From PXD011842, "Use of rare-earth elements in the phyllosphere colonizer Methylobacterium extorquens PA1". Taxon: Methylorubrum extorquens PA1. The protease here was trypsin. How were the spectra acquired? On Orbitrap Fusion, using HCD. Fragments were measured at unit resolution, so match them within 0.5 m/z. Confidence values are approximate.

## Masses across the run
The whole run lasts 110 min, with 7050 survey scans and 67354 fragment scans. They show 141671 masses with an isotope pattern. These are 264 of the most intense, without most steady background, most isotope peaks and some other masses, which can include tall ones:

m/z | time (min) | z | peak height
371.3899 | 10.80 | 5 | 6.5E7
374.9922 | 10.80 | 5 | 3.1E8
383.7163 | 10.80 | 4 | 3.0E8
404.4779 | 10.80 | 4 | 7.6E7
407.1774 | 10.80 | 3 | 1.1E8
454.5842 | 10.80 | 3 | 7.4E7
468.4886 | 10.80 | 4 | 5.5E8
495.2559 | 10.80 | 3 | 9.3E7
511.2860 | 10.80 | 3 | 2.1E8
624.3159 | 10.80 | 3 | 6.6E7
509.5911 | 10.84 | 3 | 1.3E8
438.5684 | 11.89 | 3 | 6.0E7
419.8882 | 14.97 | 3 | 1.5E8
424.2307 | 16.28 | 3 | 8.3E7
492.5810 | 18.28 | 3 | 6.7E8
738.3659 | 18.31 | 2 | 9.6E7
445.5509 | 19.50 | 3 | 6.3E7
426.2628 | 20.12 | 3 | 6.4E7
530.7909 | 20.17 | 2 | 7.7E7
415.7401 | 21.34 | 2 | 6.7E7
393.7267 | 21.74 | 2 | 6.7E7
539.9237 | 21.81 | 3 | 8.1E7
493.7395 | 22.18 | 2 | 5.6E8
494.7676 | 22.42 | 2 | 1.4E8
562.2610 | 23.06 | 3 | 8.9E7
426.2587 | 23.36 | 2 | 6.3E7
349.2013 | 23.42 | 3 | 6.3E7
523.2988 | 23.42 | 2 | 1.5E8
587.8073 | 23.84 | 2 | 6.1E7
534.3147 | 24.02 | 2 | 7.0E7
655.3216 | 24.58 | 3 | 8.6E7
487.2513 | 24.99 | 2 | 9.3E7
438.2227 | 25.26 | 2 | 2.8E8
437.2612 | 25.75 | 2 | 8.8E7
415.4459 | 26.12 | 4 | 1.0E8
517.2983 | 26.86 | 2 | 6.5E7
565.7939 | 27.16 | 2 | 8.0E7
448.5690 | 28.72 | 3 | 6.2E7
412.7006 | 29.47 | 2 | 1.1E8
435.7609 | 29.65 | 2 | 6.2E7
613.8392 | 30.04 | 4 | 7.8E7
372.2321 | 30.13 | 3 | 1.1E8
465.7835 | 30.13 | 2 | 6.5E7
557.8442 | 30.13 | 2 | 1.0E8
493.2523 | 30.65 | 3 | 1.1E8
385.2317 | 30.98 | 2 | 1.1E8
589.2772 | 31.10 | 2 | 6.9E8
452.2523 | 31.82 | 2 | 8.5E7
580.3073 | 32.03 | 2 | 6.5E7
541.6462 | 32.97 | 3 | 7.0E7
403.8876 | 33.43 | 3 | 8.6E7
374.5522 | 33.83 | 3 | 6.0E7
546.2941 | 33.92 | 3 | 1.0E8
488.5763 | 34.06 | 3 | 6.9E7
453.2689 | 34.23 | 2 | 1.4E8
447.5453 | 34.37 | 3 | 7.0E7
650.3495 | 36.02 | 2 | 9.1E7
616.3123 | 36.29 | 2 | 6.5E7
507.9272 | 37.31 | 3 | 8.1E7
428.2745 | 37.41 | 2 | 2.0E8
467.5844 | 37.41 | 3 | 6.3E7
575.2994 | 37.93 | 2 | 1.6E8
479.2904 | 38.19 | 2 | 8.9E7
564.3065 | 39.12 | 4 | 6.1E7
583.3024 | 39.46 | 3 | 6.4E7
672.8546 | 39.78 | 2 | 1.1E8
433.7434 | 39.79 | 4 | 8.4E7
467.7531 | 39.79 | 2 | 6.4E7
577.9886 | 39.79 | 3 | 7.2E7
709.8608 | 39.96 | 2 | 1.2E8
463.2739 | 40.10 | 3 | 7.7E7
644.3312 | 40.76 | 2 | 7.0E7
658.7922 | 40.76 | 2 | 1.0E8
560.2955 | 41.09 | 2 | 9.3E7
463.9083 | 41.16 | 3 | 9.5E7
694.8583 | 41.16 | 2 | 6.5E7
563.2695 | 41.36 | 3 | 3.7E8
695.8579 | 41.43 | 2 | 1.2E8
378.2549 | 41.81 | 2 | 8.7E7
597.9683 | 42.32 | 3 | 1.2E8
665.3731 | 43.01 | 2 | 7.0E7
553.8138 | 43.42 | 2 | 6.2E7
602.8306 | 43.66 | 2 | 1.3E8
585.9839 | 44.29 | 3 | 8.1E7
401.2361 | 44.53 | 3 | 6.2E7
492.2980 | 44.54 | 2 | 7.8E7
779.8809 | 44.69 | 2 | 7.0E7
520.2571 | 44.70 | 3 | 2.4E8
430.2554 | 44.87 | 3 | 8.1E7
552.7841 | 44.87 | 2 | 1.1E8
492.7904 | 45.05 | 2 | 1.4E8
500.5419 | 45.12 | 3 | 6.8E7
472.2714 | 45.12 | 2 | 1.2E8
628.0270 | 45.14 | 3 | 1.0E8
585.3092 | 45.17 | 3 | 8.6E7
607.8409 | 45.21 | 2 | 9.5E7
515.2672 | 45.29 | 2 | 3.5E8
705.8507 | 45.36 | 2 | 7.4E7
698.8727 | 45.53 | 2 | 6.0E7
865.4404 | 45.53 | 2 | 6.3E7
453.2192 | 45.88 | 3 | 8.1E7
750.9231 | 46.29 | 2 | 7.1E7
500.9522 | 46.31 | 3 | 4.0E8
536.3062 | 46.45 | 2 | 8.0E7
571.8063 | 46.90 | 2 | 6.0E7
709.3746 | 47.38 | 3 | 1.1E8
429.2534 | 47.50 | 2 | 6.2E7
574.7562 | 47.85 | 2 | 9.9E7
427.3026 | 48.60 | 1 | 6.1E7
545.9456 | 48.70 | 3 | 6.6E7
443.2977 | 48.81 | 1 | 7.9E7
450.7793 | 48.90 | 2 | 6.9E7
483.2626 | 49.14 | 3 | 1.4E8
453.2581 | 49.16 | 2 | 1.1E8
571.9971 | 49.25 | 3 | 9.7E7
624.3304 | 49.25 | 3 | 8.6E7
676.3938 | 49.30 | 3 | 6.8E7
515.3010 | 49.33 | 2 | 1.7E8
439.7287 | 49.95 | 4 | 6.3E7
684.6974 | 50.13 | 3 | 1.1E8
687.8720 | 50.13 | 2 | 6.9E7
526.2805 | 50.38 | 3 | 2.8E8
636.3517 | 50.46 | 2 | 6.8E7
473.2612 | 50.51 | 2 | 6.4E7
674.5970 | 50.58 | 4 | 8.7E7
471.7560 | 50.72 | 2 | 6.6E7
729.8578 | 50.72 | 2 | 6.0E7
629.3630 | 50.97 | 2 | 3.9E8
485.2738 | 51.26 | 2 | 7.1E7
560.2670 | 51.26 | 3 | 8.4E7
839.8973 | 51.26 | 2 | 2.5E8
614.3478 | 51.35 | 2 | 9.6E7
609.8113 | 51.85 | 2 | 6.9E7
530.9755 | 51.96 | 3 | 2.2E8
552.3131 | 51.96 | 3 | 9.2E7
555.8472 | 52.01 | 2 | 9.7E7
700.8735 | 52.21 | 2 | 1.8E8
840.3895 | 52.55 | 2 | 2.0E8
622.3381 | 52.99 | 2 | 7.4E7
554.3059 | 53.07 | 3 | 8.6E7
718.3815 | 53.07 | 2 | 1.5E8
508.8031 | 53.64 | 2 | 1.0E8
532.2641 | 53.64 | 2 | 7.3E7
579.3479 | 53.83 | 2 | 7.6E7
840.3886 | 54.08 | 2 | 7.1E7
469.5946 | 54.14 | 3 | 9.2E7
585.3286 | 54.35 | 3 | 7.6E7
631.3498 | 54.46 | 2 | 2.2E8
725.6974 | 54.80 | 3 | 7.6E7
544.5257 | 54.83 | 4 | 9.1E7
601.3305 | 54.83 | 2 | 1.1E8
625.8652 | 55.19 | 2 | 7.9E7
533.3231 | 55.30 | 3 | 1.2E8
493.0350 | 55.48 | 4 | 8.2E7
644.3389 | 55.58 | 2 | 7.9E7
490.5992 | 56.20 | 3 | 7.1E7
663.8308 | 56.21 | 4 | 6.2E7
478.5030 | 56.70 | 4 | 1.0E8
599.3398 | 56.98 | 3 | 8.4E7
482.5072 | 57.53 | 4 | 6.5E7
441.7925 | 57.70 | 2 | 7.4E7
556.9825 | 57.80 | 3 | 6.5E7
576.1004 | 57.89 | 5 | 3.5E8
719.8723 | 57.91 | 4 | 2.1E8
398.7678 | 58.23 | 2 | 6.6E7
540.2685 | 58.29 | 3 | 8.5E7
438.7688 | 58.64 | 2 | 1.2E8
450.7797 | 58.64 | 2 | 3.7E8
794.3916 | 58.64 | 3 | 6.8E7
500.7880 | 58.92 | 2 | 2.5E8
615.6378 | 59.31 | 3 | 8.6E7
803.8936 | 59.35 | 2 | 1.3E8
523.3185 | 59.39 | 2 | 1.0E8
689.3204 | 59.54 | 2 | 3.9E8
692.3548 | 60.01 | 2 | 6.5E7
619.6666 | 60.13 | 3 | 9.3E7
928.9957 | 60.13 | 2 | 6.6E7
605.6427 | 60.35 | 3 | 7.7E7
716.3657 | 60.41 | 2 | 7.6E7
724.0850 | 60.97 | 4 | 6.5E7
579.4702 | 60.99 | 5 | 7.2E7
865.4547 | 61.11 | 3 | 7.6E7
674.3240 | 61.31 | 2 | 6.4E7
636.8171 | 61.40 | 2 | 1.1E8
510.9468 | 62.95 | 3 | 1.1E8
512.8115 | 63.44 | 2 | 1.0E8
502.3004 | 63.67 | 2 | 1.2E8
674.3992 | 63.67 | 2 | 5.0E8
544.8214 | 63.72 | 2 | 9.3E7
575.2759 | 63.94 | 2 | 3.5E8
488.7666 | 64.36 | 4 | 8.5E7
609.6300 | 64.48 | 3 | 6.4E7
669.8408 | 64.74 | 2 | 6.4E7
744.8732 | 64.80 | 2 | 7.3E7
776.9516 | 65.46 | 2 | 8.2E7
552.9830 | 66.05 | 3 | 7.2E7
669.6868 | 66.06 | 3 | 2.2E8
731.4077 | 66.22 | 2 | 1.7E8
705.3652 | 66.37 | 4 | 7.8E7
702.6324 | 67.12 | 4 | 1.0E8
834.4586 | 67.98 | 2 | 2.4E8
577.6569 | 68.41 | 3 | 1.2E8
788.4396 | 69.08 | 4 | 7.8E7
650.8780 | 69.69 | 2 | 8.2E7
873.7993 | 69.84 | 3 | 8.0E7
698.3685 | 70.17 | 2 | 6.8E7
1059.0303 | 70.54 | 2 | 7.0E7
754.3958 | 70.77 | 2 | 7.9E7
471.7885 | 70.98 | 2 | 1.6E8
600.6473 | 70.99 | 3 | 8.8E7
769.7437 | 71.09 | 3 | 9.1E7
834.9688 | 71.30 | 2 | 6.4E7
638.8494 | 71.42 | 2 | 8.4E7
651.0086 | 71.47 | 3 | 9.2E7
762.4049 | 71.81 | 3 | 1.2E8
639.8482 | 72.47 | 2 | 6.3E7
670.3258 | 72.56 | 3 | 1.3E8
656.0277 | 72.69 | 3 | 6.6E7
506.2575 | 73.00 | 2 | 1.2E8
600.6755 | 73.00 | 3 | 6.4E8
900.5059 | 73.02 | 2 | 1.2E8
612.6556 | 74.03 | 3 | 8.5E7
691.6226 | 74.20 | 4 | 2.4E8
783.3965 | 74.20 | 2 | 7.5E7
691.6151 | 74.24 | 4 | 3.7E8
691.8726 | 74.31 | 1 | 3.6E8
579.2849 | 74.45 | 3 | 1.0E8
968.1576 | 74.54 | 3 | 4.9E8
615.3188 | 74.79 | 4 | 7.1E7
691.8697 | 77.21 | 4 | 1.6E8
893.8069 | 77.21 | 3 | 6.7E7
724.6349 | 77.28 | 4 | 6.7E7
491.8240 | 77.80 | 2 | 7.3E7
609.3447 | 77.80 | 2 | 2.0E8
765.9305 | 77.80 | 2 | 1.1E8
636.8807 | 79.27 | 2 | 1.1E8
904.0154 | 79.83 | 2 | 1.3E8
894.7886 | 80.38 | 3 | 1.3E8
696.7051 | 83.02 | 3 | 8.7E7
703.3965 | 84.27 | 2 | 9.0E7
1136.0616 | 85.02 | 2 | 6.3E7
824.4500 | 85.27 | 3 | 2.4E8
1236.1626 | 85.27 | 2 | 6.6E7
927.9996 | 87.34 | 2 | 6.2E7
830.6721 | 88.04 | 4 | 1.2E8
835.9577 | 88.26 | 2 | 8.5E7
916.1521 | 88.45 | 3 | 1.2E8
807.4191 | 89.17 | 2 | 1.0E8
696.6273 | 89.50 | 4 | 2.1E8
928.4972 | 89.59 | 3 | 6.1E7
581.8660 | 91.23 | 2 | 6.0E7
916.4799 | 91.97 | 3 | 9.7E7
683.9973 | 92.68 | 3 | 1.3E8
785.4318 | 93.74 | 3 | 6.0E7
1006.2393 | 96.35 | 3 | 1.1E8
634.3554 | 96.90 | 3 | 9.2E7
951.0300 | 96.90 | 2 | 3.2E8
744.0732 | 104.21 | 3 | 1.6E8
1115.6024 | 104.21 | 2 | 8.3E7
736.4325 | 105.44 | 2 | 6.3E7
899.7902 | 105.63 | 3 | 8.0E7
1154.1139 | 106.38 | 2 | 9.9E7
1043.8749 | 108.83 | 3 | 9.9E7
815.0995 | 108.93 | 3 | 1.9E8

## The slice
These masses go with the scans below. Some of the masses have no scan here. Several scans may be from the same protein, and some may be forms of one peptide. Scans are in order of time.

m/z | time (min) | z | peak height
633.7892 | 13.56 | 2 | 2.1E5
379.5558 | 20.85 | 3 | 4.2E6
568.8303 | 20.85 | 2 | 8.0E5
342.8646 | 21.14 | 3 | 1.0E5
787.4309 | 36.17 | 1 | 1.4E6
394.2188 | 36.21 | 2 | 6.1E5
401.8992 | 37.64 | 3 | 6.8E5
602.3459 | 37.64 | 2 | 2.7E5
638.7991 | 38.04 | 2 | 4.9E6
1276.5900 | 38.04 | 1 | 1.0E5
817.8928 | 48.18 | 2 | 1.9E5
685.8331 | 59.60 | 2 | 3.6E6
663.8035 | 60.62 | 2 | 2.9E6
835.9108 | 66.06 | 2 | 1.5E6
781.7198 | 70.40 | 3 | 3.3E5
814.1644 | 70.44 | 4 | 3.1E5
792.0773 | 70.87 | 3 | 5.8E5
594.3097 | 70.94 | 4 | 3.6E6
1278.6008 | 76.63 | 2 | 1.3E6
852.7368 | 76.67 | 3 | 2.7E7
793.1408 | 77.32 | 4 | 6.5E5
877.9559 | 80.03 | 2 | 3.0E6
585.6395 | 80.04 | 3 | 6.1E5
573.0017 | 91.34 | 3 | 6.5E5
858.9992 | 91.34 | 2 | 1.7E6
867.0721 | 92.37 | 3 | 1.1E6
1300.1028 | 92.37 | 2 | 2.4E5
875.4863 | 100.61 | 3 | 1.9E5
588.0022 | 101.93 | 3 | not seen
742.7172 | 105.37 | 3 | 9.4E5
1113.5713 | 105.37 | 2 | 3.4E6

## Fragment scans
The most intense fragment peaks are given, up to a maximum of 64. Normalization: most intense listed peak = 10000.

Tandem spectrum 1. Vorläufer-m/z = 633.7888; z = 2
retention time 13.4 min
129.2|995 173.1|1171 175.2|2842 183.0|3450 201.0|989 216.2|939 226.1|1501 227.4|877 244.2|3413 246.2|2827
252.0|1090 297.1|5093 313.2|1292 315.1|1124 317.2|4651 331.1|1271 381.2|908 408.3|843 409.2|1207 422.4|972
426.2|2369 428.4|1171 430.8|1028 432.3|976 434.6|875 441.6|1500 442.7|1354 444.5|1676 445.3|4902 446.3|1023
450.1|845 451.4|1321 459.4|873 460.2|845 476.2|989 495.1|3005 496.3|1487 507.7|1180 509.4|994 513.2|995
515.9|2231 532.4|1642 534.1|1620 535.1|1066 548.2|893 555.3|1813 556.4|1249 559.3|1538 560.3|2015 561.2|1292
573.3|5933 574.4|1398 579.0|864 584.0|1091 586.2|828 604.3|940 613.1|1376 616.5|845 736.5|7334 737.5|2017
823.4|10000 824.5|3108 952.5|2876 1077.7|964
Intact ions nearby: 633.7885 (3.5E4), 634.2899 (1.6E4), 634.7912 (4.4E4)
Marked peaks:
175.2  y1 +R
246.2  y2 +A
317.2  y3 +A
445.3  y4 +Q
573.3  y5 +Q
736.5  y6 +Y
823.4  y7 +S
952.5  y8 +E
201.0  b2 +EA
315.1  b3 +N
183.0  b2-H2O
426.2  b4-H2O
513.2  b5-H2O
173.1  a2
446.3  y4 isotope
574.4  y5 isotope
737.5  y6 isotope
824.5  y7 isotope
Top candidate: EANESYQQAAR (high)
Source protein: Tetratricopeptide repeat protein (KEC54_11290, A0AAX3WKN8, Methylorubrum extorquens)

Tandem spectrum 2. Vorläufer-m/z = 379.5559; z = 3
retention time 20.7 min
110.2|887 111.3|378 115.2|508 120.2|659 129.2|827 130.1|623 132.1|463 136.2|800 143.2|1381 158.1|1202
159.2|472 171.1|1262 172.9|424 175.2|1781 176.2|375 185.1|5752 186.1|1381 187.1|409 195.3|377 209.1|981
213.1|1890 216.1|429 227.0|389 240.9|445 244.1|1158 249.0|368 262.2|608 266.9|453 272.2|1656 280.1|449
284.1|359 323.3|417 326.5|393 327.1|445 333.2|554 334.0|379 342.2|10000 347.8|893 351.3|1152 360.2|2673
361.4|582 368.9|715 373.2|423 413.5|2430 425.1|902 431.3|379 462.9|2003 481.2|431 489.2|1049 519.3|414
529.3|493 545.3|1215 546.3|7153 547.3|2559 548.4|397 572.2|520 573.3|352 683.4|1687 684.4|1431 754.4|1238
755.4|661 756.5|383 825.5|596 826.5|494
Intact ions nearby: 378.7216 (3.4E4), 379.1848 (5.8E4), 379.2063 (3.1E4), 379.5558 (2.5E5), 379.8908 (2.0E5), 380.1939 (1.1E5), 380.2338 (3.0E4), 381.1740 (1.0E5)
Marked peaks:
175.2  y1 +R
489.2  y4 +NSL
546.3  y5 +G
683.4  y6 +H
342.2  y6 2+
754.4  y7 +A
825.5  y8 +A
413.5  y8 2+
462.9  y9 2+ +V
519.3  y10 2+ +L
213.1  b2 +VL
425.1  b9 2+
158.1  y1-NH3
195.3  b2-H2O
185.1  a2
110.2  imm. H
547.3  y5 isotope
755.4  y7 isotope
Top candidate: VLVAAHGNSLR (high)
Source protein: 2,3-bisphosphoglycerate-dependent phosphoglycerate mutase (gpmA, A9W5P5, Methylorubrum extorquens)

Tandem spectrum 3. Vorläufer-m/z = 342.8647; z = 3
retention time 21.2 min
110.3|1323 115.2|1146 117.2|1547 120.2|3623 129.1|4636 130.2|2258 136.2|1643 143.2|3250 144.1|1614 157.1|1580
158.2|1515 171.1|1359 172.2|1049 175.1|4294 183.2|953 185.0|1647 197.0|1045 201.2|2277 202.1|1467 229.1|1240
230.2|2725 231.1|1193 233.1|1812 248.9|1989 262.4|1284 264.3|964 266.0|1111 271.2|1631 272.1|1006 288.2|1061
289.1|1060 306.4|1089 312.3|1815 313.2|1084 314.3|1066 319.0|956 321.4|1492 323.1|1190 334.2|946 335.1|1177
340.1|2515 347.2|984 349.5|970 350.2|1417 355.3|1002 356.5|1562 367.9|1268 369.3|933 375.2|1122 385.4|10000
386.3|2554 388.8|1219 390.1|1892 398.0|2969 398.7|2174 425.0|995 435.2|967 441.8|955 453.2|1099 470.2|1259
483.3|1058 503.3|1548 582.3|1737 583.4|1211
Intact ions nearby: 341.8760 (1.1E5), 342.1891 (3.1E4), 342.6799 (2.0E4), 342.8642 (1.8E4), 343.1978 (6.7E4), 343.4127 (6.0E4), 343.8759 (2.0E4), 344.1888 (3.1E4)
Marked peaks: -
Top candidate: no confident match

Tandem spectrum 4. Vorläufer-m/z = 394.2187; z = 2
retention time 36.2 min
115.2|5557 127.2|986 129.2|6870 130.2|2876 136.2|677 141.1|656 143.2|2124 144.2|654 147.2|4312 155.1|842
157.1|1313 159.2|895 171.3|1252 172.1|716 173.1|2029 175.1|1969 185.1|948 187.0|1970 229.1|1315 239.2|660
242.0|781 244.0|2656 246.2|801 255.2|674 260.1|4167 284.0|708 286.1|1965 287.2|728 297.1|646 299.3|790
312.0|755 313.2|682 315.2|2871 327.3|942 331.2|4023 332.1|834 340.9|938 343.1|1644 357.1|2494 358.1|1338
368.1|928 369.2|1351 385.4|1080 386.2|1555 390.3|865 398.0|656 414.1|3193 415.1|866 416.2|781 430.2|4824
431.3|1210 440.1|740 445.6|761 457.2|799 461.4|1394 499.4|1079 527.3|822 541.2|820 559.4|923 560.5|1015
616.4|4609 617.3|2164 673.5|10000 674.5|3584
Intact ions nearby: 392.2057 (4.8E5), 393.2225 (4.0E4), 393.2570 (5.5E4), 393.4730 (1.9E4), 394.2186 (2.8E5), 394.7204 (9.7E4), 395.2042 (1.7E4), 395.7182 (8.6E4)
Marked peaks:
147.2  y1 +K
260.1  y2 +I
331.2  y3 +A
430.2  y4 +V
559.4  y5 +E
616.4  y6 +G
673.5  y7 +G
115.2  b1 +[+43.0058]-A
229.1  b3 +GG
457.2  b5 +EV
129.2  y1-H2O
242.0  y2-H2O
385.4  parent-H2O 2+
431.3  y4 isotope
617.3  y6 isotope
674.5  y7 isotope
Top candidate: [+43.0058]-AGGEVAIK (fairly high)
Source protein: Elongation factor Ts (tsf, A9W4G4, Methylorubrum extorquens)

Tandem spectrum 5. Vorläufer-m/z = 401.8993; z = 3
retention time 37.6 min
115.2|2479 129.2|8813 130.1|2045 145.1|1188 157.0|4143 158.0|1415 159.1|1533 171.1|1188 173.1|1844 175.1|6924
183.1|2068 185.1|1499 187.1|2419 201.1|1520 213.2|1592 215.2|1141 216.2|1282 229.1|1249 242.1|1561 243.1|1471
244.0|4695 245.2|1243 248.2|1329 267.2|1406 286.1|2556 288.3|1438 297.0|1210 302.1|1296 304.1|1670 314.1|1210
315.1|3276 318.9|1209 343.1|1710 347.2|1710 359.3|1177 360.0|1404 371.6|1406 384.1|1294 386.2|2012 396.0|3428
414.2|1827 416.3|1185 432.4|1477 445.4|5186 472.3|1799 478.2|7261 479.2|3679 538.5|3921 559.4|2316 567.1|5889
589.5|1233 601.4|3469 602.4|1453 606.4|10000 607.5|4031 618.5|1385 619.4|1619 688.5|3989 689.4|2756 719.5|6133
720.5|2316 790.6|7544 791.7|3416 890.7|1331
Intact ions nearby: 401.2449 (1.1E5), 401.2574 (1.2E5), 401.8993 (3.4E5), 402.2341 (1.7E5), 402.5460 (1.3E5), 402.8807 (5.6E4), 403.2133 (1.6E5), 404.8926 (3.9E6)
Marked peaks:
175.1  y1 +R
478.2  y4 +GFV
606.4  y5 +K
719.5  y6 +I
790.6  y7 +A
445.4  y8 2+ +V
538.5  y10 2+ +GE
567.1  y11 2+ +G
129.2  b2 +AG
315.1  b4 +GE
414.2  b5 +V
157.0  y1-H2O
607.5  y5 isotope
720.5  y6 isotope
791.7  y7 isotope
Top candidate: AGGEVAIKGFVR (high)
Source protein: Elongation factor Ts (tsf, A9W4G4, Methylorubrum extorquens)

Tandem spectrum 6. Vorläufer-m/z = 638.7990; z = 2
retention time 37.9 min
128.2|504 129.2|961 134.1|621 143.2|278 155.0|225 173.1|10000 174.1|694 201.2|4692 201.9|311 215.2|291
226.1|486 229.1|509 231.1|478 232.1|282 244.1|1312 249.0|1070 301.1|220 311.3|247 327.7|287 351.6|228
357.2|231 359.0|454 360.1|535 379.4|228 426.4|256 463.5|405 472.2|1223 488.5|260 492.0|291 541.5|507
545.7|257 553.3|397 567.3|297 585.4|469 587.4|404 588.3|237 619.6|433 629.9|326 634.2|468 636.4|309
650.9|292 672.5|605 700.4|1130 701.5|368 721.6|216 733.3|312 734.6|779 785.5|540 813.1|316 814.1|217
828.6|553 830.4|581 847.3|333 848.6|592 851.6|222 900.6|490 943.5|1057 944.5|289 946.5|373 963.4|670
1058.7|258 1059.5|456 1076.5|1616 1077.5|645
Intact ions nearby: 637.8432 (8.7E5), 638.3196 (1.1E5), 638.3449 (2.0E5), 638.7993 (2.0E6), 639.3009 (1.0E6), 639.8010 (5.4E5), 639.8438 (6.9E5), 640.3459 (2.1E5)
Marked peaks:
134.1  y1 +D
249.0  y2 +D
963.4  y8
1076.5  y9 +L
201.2  b2 +TV
672.5  b6
785.5  b7 +I
900.6  b8 +D
231.1  y2-H2O
587.4  y5-H2O
830.4  y7-H2O
946.5  y8-NH3
1059.5  y9-NH3
173.1  a2
1077.5  y9 isotope
Top candidate: TVLDKDIDQDD (high)
Source protein: 2,3-bisphosphoglycerate-dependent phosphoglycerate mutase (gpmA, A9W5P5, Methylorubrum extorquens)

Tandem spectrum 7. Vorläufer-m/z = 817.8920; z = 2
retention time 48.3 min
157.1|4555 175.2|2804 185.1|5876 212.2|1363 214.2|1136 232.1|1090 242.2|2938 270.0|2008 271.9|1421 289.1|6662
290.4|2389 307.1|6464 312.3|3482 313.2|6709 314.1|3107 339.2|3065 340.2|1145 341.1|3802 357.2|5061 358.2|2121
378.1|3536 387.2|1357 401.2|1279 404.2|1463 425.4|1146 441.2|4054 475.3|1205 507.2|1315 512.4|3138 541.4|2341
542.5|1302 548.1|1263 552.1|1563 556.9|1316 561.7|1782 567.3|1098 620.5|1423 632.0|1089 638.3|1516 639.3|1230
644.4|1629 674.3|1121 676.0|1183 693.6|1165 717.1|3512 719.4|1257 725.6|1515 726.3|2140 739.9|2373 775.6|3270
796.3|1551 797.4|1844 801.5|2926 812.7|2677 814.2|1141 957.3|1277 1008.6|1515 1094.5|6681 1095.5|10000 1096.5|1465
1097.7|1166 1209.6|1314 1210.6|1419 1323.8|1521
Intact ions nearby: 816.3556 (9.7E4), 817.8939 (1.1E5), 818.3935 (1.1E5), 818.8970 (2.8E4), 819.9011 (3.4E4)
Marked peaks:
175.2  y1 +R
289.1  y2 +N
404.2  y3 +N[+0.9840]
567.3  y4 +Y
796.3  y7 +ASA
1094.5  y10 +PNS
548.1  y10 2+
1209.6  y11 +D
185.1  b2 +AI
313.2  b3 +Q
541.4  b5 +LD
387.2  y3-NH3
157.1  a2 or y1-H2O
620.5  b6-H2O or y5-H2O
638.3  y5 or b6
Top candidate: AIQLDPNSASAYN[+0.9840]NR (fairly high) / AIQLDPNSASAYNN[+0.9840]R (very low)
Too few site-determining ions to place the modification firmly.
Source protein: Tetratricopeptide repeat protein (KEC54_11290, A0AAX3WKN8, Methylorubrum extorquens)

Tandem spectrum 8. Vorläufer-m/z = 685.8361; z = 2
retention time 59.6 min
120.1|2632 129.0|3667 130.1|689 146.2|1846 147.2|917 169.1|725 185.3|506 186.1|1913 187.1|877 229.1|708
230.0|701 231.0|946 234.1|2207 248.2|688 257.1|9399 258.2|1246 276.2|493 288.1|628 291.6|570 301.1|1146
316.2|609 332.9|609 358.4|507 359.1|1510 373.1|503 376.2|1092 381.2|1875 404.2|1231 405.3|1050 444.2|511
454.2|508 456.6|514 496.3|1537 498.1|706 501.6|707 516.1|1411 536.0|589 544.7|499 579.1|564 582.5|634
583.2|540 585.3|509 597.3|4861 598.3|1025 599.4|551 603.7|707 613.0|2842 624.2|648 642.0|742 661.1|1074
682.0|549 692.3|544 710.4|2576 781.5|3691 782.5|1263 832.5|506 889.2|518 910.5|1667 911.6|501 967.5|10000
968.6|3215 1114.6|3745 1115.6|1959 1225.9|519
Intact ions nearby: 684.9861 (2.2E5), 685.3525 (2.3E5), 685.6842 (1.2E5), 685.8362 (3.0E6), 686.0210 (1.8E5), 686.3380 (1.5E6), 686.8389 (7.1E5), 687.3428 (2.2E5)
Marked peaks:
147.2  y1 +K
234.1  y2 +S
381.2  y3 +F
496.3  y4 +D
597.3  y5 +T
710.4  y6 +I
781.5  y7 +A
910.5  y8 +E
967.5  y9 +G
1114.6  y10 +F
129.0  b2 +AG
257.1  b3 +Q
404.2  b4 +F
692.3  y6-H2O
613.0  y11-H2O 2+
444.2  b5-NH3
229.1  a3
376.2  a4
120.1  imm. F
598.3  y5 isotope
782.5  y7 isotope
911.6  y8 isotope
968.6  y9 isotope
1115.6  y10 isotope
Top candidate: AGQFGEAITDFSK (high)
Source protein: Tetratricopeptide repeat protein (KEC54_11290, A0AAX3WKN8, Methylorubrum extorquens)

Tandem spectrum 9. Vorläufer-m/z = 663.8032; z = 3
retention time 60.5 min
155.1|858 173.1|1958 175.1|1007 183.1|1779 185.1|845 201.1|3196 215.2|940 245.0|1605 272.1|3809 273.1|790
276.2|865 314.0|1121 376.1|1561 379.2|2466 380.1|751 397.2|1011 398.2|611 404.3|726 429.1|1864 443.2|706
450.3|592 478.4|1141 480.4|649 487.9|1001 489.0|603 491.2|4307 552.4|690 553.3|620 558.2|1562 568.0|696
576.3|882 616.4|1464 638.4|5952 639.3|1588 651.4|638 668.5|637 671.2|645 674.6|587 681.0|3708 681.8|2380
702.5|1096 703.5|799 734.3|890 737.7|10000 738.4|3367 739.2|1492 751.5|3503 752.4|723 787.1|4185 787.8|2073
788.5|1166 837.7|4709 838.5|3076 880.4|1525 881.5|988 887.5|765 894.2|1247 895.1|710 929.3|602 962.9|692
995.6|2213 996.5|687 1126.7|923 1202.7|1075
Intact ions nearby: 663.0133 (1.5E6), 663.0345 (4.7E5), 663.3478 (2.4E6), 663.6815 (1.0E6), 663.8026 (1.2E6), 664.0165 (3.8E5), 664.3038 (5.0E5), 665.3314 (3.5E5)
Marked peaks: -
Top candidate: none found

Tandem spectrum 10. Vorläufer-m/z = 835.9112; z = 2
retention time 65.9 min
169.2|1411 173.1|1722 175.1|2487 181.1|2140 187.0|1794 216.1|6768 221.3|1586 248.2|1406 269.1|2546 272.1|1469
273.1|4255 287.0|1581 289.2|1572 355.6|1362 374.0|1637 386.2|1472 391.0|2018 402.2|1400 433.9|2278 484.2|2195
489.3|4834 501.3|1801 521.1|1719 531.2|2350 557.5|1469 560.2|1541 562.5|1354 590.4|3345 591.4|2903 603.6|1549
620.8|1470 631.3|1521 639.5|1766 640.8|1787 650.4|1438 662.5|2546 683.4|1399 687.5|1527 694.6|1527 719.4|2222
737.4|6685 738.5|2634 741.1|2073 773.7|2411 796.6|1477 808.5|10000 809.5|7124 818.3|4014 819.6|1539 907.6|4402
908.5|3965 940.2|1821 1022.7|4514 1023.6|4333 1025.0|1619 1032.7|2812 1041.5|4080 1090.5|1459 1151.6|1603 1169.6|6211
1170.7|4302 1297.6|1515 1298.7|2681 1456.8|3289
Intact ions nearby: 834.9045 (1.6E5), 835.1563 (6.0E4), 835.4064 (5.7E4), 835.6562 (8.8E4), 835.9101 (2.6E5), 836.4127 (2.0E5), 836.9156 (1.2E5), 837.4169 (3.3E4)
Marked peaks:
175.1  y1 +R
402.2  y3 +NL
489.3  y4 +S
590.4  y5 +T
737.4  y6 +F
808.5  y7 +A
907.6  y8 +V
1022.7  y9 +D
1169.6  y10 +F
1297.6  y11 +Q
216.1  b2 +SQ
273.1  b3 +G
1151.6  y10-H2O
484.2  b5-H2O
631.3  b6-H2O
719.4  y6-H2O or y13-H2O 2+
738.5  y6 isotope
1170.7  y10 isotope
Top candidate: SQGTQFDVAFTSNLR (high)
Source protein: 2,3-bisphosphoglycerate-dependent phosphoglycerate mutase (gpmA, A9W5P5, Methylorubrum extorquens)

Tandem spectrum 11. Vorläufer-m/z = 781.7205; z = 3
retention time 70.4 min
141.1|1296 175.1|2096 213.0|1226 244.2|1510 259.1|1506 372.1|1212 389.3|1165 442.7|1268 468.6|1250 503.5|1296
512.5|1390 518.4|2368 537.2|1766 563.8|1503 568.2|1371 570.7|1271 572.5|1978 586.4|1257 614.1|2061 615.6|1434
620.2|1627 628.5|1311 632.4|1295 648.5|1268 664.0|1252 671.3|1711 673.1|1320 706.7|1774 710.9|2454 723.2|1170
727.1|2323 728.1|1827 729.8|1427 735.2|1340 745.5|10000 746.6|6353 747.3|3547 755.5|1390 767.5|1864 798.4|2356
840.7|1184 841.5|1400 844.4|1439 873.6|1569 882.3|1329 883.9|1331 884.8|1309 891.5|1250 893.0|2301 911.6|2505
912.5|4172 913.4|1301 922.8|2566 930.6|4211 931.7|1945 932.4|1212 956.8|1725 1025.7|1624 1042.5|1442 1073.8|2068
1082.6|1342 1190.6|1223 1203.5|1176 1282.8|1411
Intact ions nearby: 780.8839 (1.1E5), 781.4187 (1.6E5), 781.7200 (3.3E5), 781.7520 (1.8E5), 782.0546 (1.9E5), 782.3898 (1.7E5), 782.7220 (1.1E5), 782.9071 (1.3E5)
Marked peaks:
175.1  y1 +R
389.3  y3 +TI
518.4  y4 +E
745.5  y7 +GGL
873.6  y8 +Q
930.6  y9 +G
1190.6  y11 +EM
798.4  b7
911.6  b8 +I
1282.8  b11 +LEE
912.5  y9-H2O
727.1  b13-H2O 2+
913.4  y9-H2O isotope
931.7  y9 isotope
Top candidate: AQHTC[+57.0215]SLILEEMGQGGLETIR (high)
Source protein: 2,3-bisphosphoglycerate-dependent phosphoglycerate mutase (gpmA, A9W5P5, Methylorubrum extorquens)

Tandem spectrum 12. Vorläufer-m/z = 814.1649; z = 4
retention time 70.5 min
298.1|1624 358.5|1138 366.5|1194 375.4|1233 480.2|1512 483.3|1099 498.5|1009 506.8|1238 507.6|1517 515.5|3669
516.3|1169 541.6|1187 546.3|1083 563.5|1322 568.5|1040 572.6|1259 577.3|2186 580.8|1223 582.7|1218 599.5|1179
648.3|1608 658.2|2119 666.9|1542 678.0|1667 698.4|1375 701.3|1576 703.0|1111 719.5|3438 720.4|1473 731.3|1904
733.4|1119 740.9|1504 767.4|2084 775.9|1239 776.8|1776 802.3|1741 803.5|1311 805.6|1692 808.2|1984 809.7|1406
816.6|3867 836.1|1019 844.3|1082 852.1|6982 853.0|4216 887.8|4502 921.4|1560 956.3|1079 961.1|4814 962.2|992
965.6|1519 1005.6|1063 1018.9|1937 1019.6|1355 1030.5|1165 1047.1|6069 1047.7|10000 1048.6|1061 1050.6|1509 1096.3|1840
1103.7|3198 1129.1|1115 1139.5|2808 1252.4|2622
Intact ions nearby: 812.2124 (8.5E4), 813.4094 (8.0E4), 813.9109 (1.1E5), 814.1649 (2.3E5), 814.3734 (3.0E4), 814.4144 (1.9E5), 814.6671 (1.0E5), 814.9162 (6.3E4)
Marked peaks:
480.2  y4
577.3  y5 +P
648.3  y6 +A
719.5  y7 +A
965.6  y9 +FV
816.6  y15 2+
852.1  y16 2+ +A
568.5  y16 3+
887.8  y17 2+ +A
1018.9  y19 2+ +DF
1047.1  y20 2+ +G
1103.7  y21 2+ +I
1139.5  y22 2+ +A
1252.4  y24 2+ +PE
580.8  b10 2+
775.9  b14 2+
1096.3  b20 2+
701.3  y7-H2O
733.4  b6-NH3
666.9  b12 2+ or y12 2+
961.1  y18 2+ or b18 2+
809.7  parent-H2O 4+
720.4  y7 isotope
Top candidate: QKQNHNPEAIGDFAAAIDRNPFVAAPYAAR via the M+1 peak (high)
Source protein: Tetratricopeptide repeat protein (KEC54_11290, A0AAX3WKN8, Methylorubrum extorquens)

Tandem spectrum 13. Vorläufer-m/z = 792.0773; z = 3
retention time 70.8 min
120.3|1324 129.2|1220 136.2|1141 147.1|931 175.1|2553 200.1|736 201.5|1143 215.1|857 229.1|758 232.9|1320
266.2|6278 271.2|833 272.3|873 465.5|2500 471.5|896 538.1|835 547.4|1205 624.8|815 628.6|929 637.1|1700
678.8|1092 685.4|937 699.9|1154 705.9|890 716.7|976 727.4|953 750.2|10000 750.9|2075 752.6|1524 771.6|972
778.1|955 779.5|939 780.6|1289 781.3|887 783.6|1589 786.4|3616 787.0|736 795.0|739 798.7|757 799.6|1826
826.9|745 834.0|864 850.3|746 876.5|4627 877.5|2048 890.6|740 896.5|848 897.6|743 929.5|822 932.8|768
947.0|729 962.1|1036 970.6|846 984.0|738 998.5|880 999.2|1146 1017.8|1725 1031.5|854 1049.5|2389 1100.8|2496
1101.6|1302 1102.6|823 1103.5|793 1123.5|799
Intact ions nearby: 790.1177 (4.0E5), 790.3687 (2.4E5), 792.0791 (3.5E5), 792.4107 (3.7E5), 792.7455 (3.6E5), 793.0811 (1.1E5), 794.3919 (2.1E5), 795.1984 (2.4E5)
Marked peaks:
175.1  y1 +R
266.2  y4 2+ +EAR
929.5  y8
465.5  y8 2+
637.1  y11 2+ +LTE
750.2  y13 2+ +PE
876.5  b7
1100.8  b19 2+
786.4  parent-H2O 3+
120.3  imm. F
877.5  b7 isotope
Top candidate: LFTGWRDPELTELGIDEARR (fairly high)
Source protein: 2,3-bisphosphoglycerate-dependent phosphoglycerate mutase (gpmA, A9W5P5, Methylorubrum extorquens)

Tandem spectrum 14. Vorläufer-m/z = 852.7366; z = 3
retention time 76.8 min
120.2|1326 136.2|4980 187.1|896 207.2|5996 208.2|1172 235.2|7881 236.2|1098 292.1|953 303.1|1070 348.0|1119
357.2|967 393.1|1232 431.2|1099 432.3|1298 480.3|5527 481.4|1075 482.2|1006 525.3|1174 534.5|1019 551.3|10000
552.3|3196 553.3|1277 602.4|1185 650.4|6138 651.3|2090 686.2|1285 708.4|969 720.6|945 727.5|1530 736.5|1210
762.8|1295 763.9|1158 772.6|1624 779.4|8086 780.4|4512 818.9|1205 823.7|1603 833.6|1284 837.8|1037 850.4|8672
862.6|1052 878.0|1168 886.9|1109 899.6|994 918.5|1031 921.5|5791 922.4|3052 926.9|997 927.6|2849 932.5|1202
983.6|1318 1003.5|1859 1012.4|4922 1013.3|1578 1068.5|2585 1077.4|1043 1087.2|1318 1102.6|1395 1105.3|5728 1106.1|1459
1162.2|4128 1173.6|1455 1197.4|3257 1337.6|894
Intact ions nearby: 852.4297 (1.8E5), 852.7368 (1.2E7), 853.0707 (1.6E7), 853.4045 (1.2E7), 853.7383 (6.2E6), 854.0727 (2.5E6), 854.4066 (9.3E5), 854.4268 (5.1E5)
Marked peaks:
393.1  y3 +MSR
480.3  y4 +S
551.3  y5 +A
650.4  y6 +V
779.4  y7 +E
850.4  y8 +A
921.5  y9 +A
1068.5  y10 +F
1337.6  y13 +GPD
862.6  y16 2+ +KEE
926.9  y17 2+ +E
983.6  y18 2+ +I
1012.4  y19 2+ +G
1105.3  y21 2+ +GE
1197.4  y23 2+ +AL
235.2  b2 +YA
818.9  b15 2+
207.2  a2
120.2  imm. F
136.2  imm. Y
552.3  y5 isotope
651.3  y6 isotope
780.4  y7 isotope
922.4  y9 isotope
Top candidate: YALGEGIEKEEGPDFAAEVASMSR (high)
Source protein: Elongation factor Ts (tsf, A9W4G4, Methylorubrum extorquens)

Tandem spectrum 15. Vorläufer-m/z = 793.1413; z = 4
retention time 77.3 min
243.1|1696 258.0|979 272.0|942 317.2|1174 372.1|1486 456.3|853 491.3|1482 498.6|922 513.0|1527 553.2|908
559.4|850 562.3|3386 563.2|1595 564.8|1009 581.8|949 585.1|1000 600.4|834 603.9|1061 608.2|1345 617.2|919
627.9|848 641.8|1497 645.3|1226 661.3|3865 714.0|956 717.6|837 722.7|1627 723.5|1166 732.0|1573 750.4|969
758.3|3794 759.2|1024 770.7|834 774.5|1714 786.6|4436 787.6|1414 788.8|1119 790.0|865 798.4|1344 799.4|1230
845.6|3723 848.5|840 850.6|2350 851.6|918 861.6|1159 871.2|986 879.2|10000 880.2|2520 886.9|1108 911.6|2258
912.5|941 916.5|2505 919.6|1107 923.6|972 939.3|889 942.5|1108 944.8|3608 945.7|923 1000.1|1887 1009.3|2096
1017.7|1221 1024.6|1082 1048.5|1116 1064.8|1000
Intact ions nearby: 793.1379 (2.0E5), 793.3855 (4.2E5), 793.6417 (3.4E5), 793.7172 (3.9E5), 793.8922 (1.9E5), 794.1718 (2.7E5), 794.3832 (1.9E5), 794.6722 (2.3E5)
Marked peaks:
845.6  y7
758.3  y13 2+
786.6  y14 2+ +G
850.6  y15 2+ +Q
879.2  y16 2+ +G
944.8  y17 2+ +M
1009.3  y18 2+ +E
798.4  b7
911.6  b8 +I
456.3  b8 2+
1024.6  b9 +L
513.0  b9 2+
912.5  b8 isotope
Top candidate: AQHTC[+57.0215]SLILEEMGQGGLETIRNEALNER (fairly high)
Source protein: 2,3-bisphosphoglycerate-dependent phosphoglycerate mutase (gpmA, A9W5P5, Methylorubrum extorquens)

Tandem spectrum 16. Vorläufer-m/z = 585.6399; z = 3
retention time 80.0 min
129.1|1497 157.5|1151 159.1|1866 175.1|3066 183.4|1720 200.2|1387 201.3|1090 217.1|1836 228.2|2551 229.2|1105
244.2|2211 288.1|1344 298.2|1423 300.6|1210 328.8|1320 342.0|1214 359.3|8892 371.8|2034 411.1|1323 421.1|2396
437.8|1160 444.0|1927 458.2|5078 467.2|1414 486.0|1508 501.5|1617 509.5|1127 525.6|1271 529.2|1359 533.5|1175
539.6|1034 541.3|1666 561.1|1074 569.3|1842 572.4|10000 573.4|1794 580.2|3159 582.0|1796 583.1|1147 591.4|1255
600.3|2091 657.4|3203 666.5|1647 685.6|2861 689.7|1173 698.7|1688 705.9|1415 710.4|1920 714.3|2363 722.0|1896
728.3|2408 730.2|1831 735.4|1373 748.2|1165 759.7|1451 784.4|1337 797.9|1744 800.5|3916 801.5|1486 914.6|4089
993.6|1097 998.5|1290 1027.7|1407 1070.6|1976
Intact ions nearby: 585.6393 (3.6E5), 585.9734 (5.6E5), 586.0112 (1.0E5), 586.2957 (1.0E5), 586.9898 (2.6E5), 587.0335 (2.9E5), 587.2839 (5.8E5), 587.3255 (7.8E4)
Marked peaks:
175.1  y1 +R
288.1  y2 +I
359.3  y3 +A
458.2  y4 +V
572.4  y5 +N
685.6  y6 +L
800.5  y7 +D
914.6  y8 +N
1027.7  y9 +L
200.2  b2 +AQ
600.3  b6
657.4  b7 +G
728.3  b8 +A
1070.6  b11 +LND
467.2  b5-H2O
573.4  y5 isotope
801.5  y7 isotope
Top candidate: AQGDLDGALNDLNVAIR (high)
Source protein: Tetratricopeptide repeat protein (KEC54_11290, A0AAX3WKN8, Methylorubrum extorquens)

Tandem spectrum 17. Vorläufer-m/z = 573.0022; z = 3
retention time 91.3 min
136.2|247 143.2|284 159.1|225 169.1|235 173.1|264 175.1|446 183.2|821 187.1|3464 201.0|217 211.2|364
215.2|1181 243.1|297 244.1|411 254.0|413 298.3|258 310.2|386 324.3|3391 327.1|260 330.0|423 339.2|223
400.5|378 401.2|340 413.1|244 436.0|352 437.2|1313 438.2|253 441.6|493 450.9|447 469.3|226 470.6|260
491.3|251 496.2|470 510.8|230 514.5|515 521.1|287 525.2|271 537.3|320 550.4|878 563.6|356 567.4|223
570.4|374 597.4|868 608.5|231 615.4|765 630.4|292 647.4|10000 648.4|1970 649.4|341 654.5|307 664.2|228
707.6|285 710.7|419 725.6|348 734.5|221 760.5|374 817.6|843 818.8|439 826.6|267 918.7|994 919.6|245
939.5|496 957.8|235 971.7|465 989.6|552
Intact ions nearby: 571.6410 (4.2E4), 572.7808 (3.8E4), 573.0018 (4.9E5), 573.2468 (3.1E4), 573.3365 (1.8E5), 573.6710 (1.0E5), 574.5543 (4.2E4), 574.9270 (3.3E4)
Marked peaks:
175.1  y1 +R
437.2  y3 +VY
550.4  y4 +L
647.4  y5 +P
324.3  y5 2+
760.5  y6 +I
817.6  y7 +G
918.7  y8 +T
989.6  y9 +A
215.2  b2 +TI
615.4  b6
630.4  y5-NH3
597.4  b6-H2O
939.5  b10-H2O
187.1  a2
136.2  imm. Y
438.2  y3 isotope
648.4  y5 isotope
818.8  y7 isotope
919.6  y8 isotope
Top candidate: TIASLEIATGIPLVYR (high)
Source protein: 2,3-bisphosphoglycerate-dependent phosphoglycerate mutase (gpmA, A9W5P5, Methylorubrum extorquens)

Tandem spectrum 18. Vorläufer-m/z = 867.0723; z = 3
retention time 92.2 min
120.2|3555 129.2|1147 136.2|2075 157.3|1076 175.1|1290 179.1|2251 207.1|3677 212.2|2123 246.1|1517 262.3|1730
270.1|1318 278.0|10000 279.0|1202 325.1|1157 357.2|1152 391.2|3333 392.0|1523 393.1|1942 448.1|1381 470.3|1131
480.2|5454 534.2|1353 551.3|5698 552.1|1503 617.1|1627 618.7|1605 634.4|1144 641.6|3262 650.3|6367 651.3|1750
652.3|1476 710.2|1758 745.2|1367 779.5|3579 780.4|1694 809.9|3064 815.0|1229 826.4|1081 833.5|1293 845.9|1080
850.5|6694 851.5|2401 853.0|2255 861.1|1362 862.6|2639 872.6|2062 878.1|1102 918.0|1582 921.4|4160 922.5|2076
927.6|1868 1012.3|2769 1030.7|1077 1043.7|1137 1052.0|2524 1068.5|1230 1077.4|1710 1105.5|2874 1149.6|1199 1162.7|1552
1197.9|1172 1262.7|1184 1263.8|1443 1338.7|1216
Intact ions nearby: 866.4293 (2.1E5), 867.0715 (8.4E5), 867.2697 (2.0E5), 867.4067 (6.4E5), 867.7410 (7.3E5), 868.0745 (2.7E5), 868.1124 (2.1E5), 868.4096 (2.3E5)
Relative to scan 14, this peptide measures about 43.01 Da heavier. The peaks in common include that scan's y5, y6, y7, y8, y9, y10, y16 2+ and y19 2+. Shifted by that mass: scan 14's b2 to 278.0.
Marked peaks:
175.1  y1 +R
262.3  y2 +S
393.1  y3 +M
480.2  y4 +S
551.3  y5 +A
650.3  y6 +V
779.5  y7 +E
850.5  y8 +A
921.4  y9 +A
1068.5  y10 +F
862.6  y16 2+
1012.3  y19 2+ +GIE
207.1  b1 +[+43.0058]-Y
278.0  b2 +A
391.2  b3 +L
448.1  b4 +G
634.4  b6 +EG
1262.7  b11
534.2  y5-NH3
833.5  y8-NH3
918.0  y17-H2O 2+
179.1  a1
1105.5  y21 2+ or a10
861.1  parent-H2O 3+
120.2  imm. F
136.2  imm. Y
651.3  y6 isotope
780.4  y7 isotope
851.5  y8 isotope
922.5  y9 isotope
Top candidate: [+43.0058]-YALGEGIEKEEGPDFAAEVASMSR (fairly high)
Source protein: Elongation factor Ts (tsf, A9W4G4, Methylorubrum extorquens)

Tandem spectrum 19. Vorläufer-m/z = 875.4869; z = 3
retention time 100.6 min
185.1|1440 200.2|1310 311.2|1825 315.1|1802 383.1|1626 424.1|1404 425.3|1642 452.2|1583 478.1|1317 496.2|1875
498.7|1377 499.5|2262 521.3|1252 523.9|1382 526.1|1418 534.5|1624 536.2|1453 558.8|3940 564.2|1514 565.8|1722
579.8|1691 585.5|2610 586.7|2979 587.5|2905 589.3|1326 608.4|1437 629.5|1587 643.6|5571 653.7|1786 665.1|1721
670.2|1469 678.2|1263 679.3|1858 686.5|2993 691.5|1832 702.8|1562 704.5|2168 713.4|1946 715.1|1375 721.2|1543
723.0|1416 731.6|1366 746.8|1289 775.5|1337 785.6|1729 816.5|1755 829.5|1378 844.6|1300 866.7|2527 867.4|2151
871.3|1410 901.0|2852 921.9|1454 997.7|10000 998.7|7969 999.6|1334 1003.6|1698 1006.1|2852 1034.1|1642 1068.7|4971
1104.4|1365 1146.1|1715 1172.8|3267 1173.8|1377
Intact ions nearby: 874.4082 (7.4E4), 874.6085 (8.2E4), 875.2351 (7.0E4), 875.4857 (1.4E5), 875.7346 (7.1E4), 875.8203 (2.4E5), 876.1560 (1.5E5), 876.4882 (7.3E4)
Marked peaks:
585.5  y5
686.5  y6 +T
785.6  y7 +V
997.7  y9 +PD
499.5  y9 2+
1068.7  y10 +A
315.1  b4
775.5  b8
1172.8  b12
643.6  b13 2+ +L
679.3  b14 2+ +A
998.7  y9 isotope
1173.8  b12 isotope
Top candidate: DAGAPLHIQVLGLASIAPDVTPELAR (fairly high)
Source protein: Putative transcriptional regulator, CopG/Arc/MetJ family (Mchl_4126, B7KZZ0, Methylorubrum extorquens)

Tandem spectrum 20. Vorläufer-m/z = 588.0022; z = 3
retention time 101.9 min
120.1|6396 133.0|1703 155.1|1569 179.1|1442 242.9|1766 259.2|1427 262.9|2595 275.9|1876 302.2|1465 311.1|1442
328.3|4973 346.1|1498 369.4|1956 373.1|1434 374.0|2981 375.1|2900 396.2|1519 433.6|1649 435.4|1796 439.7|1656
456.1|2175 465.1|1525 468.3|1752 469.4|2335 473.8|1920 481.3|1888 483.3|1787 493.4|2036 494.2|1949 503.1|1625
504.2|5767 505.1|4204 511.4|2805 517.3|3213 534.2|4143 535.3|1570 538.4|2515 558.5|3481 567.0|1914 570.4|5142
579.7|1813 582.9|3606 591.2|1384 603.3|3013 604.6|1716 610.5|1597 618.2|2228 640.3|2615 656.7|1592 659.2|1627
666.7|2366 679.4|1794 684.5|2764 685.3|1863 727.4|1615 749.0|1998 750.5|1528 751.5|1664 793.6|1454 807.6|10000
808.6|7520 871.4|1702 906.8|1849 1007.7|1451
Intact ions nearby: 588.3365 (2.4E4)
Marked peaks:
504.2  y4
603.3  y5 +V
302.2  y5 2+
750.5  y6 +F
807.6  y7 +G
1007.7  y9 +TV
511.4  b5
591.2  b6-NH3
469.4  b9-H2O 2+
120.1  imm. F
Top candidate: QILGVPFTVGFVEISR (high)
Source protein: Uncharacterized protein (BK022_13130, A0A1S1P6T1, Methylorubrum extorquens)

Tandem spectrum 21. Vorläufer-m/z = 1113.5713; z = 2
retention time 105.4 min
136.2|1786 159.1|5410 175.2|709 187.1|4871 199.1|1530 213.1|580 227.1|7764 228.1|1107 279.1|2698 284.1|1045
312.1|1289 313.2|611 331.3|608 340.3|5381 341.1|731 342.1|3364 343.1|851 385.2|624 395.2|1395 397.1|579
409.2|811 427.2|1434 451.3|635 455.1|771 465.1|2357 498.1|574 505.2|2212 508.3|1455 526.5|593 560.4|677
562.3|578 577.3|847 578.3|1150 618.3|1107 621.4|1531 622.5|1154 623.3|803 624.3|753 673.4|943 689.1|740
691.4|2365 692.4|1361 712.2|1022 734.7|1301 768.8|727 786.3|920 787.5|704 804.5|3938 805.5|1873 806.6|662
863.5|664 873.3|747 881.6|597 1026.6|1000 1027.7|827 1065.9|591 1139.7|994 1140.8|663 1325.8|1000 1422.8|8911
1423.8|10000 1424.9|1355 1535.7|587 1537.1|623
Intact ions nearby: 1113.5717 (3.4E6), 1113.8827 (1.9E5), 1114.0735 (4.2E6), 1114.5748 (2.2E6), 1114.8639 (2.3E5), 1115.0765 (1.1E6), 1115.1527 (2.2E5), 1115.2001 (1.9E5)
Marked peaks:
175.2  y1 +R
451.3  y3 +IY
621.4  y5 +GL
734.7  y6 +L
863.5  y7 +E
1026.6  y8 +Y
1139.7  y9 +I
1325.8  y11 +AD
1422.8  y12 +P
712.2  y12 2+
881.6  y15 2+ +PEI
187.1  b2 +SV
465.1  b4 +YD
562.3  b5 +P
691.4  b6 +E
804.5  b7 +I
673.4  b6-H2O
786.3  b7-H2O
159.1  a2
136.2  imm. Y
692.4  b6 isotope
805.5  b7 isotope
1027.7  y8 isotope
1140.8  y9 isotope
Top candidate: SVYDPEIPADIYELGLIYR (high)
Source protein: SUF system Fe-S cluster assembly protein (BK022_19175, A0A1S1P2B2, Methylorubrum extorquens)

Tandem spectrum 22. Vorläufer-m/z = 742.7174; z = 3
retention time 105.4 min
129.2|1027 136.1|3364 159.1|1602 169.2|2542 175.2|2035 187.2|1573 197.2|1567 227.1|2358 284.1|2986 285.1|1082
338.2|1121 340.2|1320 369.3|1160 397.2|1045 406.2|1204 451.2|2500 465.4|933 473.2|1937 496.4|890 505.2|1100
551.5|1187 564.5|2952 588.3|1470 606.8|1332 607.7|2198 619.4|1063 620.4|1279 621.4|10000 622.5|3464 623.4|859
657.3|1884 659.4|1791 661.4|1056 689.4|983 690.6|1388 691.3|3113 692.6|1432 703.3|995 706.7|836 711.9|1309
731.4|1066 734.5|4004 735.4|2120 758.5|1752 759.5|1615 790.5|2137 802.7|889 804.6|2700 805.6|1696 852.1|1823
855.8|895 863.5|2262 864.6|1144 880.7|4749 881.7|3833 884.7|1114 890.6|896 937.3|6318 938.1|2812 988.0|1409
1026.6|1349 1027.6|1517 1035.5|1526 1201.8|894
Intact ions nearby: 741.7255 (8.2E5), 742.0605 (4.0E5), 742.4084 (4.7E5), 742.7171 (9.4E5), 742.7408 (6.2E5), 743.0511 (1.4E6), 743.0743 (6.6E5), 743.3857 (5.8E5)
The same neutral mass as scan 21, at another charge and at about the same time. Shared peaks include scan 21's b7, y1, y3, y5, y6, y7, y8 and y12 2+.
Marked peaks:
175.2  y1 +R
338.2  y2 +Y
451.2  y3 +I
564.5  y4 +L
621.4  y5 +G
734.5  y6 +L
863.5  y7 +E
1026.6  y8 +Y
711.9  y12 2+
187.2  b2 +SV
465.4  b4 +YD
691.3  b6 +PE
804.6  b7 +I
169.2  b2-H2O
159.1  a2
136.1  imm. Y
622.5  y5 isotope
735.4  y6 isotope
805.6  b7 isotope
864.6  y7 isotope
Top candidate: SVYDPEIPADIYELGLIYR (high)
Source protein: SUF system Fe-S cluster assembly protein (BK022_19175, A0A1S1P2B2, Methylorubrum extorquens)

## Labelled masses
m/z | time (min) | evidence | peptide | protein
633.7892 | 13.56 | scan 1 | EANESYQQAAR | Tetratricopeptide repeat protein (A0AAX3WKN8)
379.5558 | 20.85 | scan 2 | VLVAAHGNSLR | gpmA
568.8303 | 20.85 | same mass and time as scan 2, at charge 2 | VLVAAHGNSLR | gpmA
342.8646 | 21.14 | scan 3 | unassigned | -
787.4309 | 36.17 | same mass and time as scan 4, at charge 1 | [+43.0058]-AGGEVAIK | tsf
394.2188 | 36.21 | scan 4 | [+43.0058]-AGGEVAIK | tsf
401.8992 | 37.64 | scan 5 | AGGEVAIKGFVR | tsf
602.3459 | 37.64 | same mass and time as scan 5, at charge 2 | AGGEVAIKGFVR | tsf
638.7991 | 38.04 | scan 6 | TVLDKDIDQDD | gpmA
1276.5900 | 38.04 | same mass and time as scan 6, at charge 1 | TVLDKDIDQDD | gpmA
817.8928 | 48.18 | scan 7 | AIQLDPNSASAYN[+0.9840]NR (site uncertain) | Tetratricopeptide repeat protein (A0AAX3WKN8)
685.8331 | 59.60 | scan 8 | AGQFGEAITDFSK | Tetratricopeptide repeat protein (A0AAX3WKN8)
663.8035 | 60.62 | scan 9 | unassigned | -
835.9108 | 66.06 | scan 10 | SQGTQFDVAFTSNLR | gpmA
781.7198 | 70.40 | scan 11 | AQHTC[+57.0215]SLILEEMGQGGLETIR | gpmA
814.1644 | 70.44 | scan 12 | QKQNHNPEAIGDFAAAIDRNPFVAAPYAAR via the M+1 peak | Tetratricopeptide repeat protein (A0AAX3WKN8)
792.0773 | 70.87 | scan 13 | LFTGWRDPELTELGIDEARR | gpmA
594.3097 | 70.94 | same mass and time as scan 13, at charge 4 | LFTGWRDPELTELGIDEARR | gpmA
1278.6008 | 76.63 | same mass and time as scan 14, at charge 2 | YALGEGIEKEEGPDFAAEVASMSR | tsf
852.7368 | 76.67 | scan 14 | YALGEGIEKEEGPDFAAEVASMSR | tsf
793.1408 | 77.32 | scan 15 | AQHTC[+57.0215]SLILEEMGQGGLETIRNEALNER | gpmA
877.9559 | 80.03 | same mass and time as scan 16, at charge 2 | AQGDLDGALNDLNVAIR | Tetratricopeptide repeat protein (A0AAX3WKN8)
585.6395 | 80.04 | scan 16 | AQGDLDGALNDLNVAIR | Tetratricopeptide repeat protein (A0AAX3WKN8)
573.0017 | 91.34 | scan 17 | TIASLEIATGIPLVYR | gpmA
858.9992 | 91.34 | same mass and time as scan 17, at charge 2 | TIASLEIATGIPLVYR | gpmA
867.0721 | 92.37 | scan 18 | [+43.0058]-YALGEGIEKEEGPDFAAEVASMSR | tsf
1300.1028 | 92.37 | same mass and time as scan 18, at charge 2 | [+43.0058]-YALGEGIEKEEGPDFAAEVASMSR | tsf
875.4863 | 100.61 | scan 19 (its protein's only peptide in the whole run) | DAGAPLHIQVLGLASIAPDVTPELAR | Putative transcriptional regulator, CopG/Arc/MetJ family (B7KZZ0) (rests on one peptide)
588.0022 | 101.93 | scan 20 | QILGVPFTVGFVEISR | Uncharacterized protein (A0A1S1P6T1)
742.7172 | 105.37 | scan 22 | SVYDPEIPADIYELGLIYR | SUF system Fe-S cluster assembly protein (A0A1S1P2B2)
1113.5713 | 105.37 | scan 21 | SVYDPEIPADIYELGLIYR | SUF system Fe-S cluster assembly protein (A0A1S1P2B2)

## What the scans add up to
- Scans 1, 7, 8, 12 and 16: 5 peptides of Tetratricopeptide repeat protein (KEC54_11290, A0AAX3WKN8, Methylorubrum extorquens). These scans cover residues 81-108, 148-164, 181-210 and 256-266 of its 286 residues.
- Scans 2, 6, 10, 11, 13, 15 and 17: 7 peptides of 2,3-bisphosphoglycerate-dependent phosphoglycerate mutase (gpmA, A9W5P5, Methylorubrum extorquens). These scans cover residues 20-39, 46-60, 62-89, 153-163, 176-191 and 202-212 of its 212 residues.
- Scans 4, 5, 14 and 18: 3 peptides of Elongation factor Ts (tsf, A9W4G4, Methylorubrum extorquens). These scans cover residues 271-306 of its 306 residues.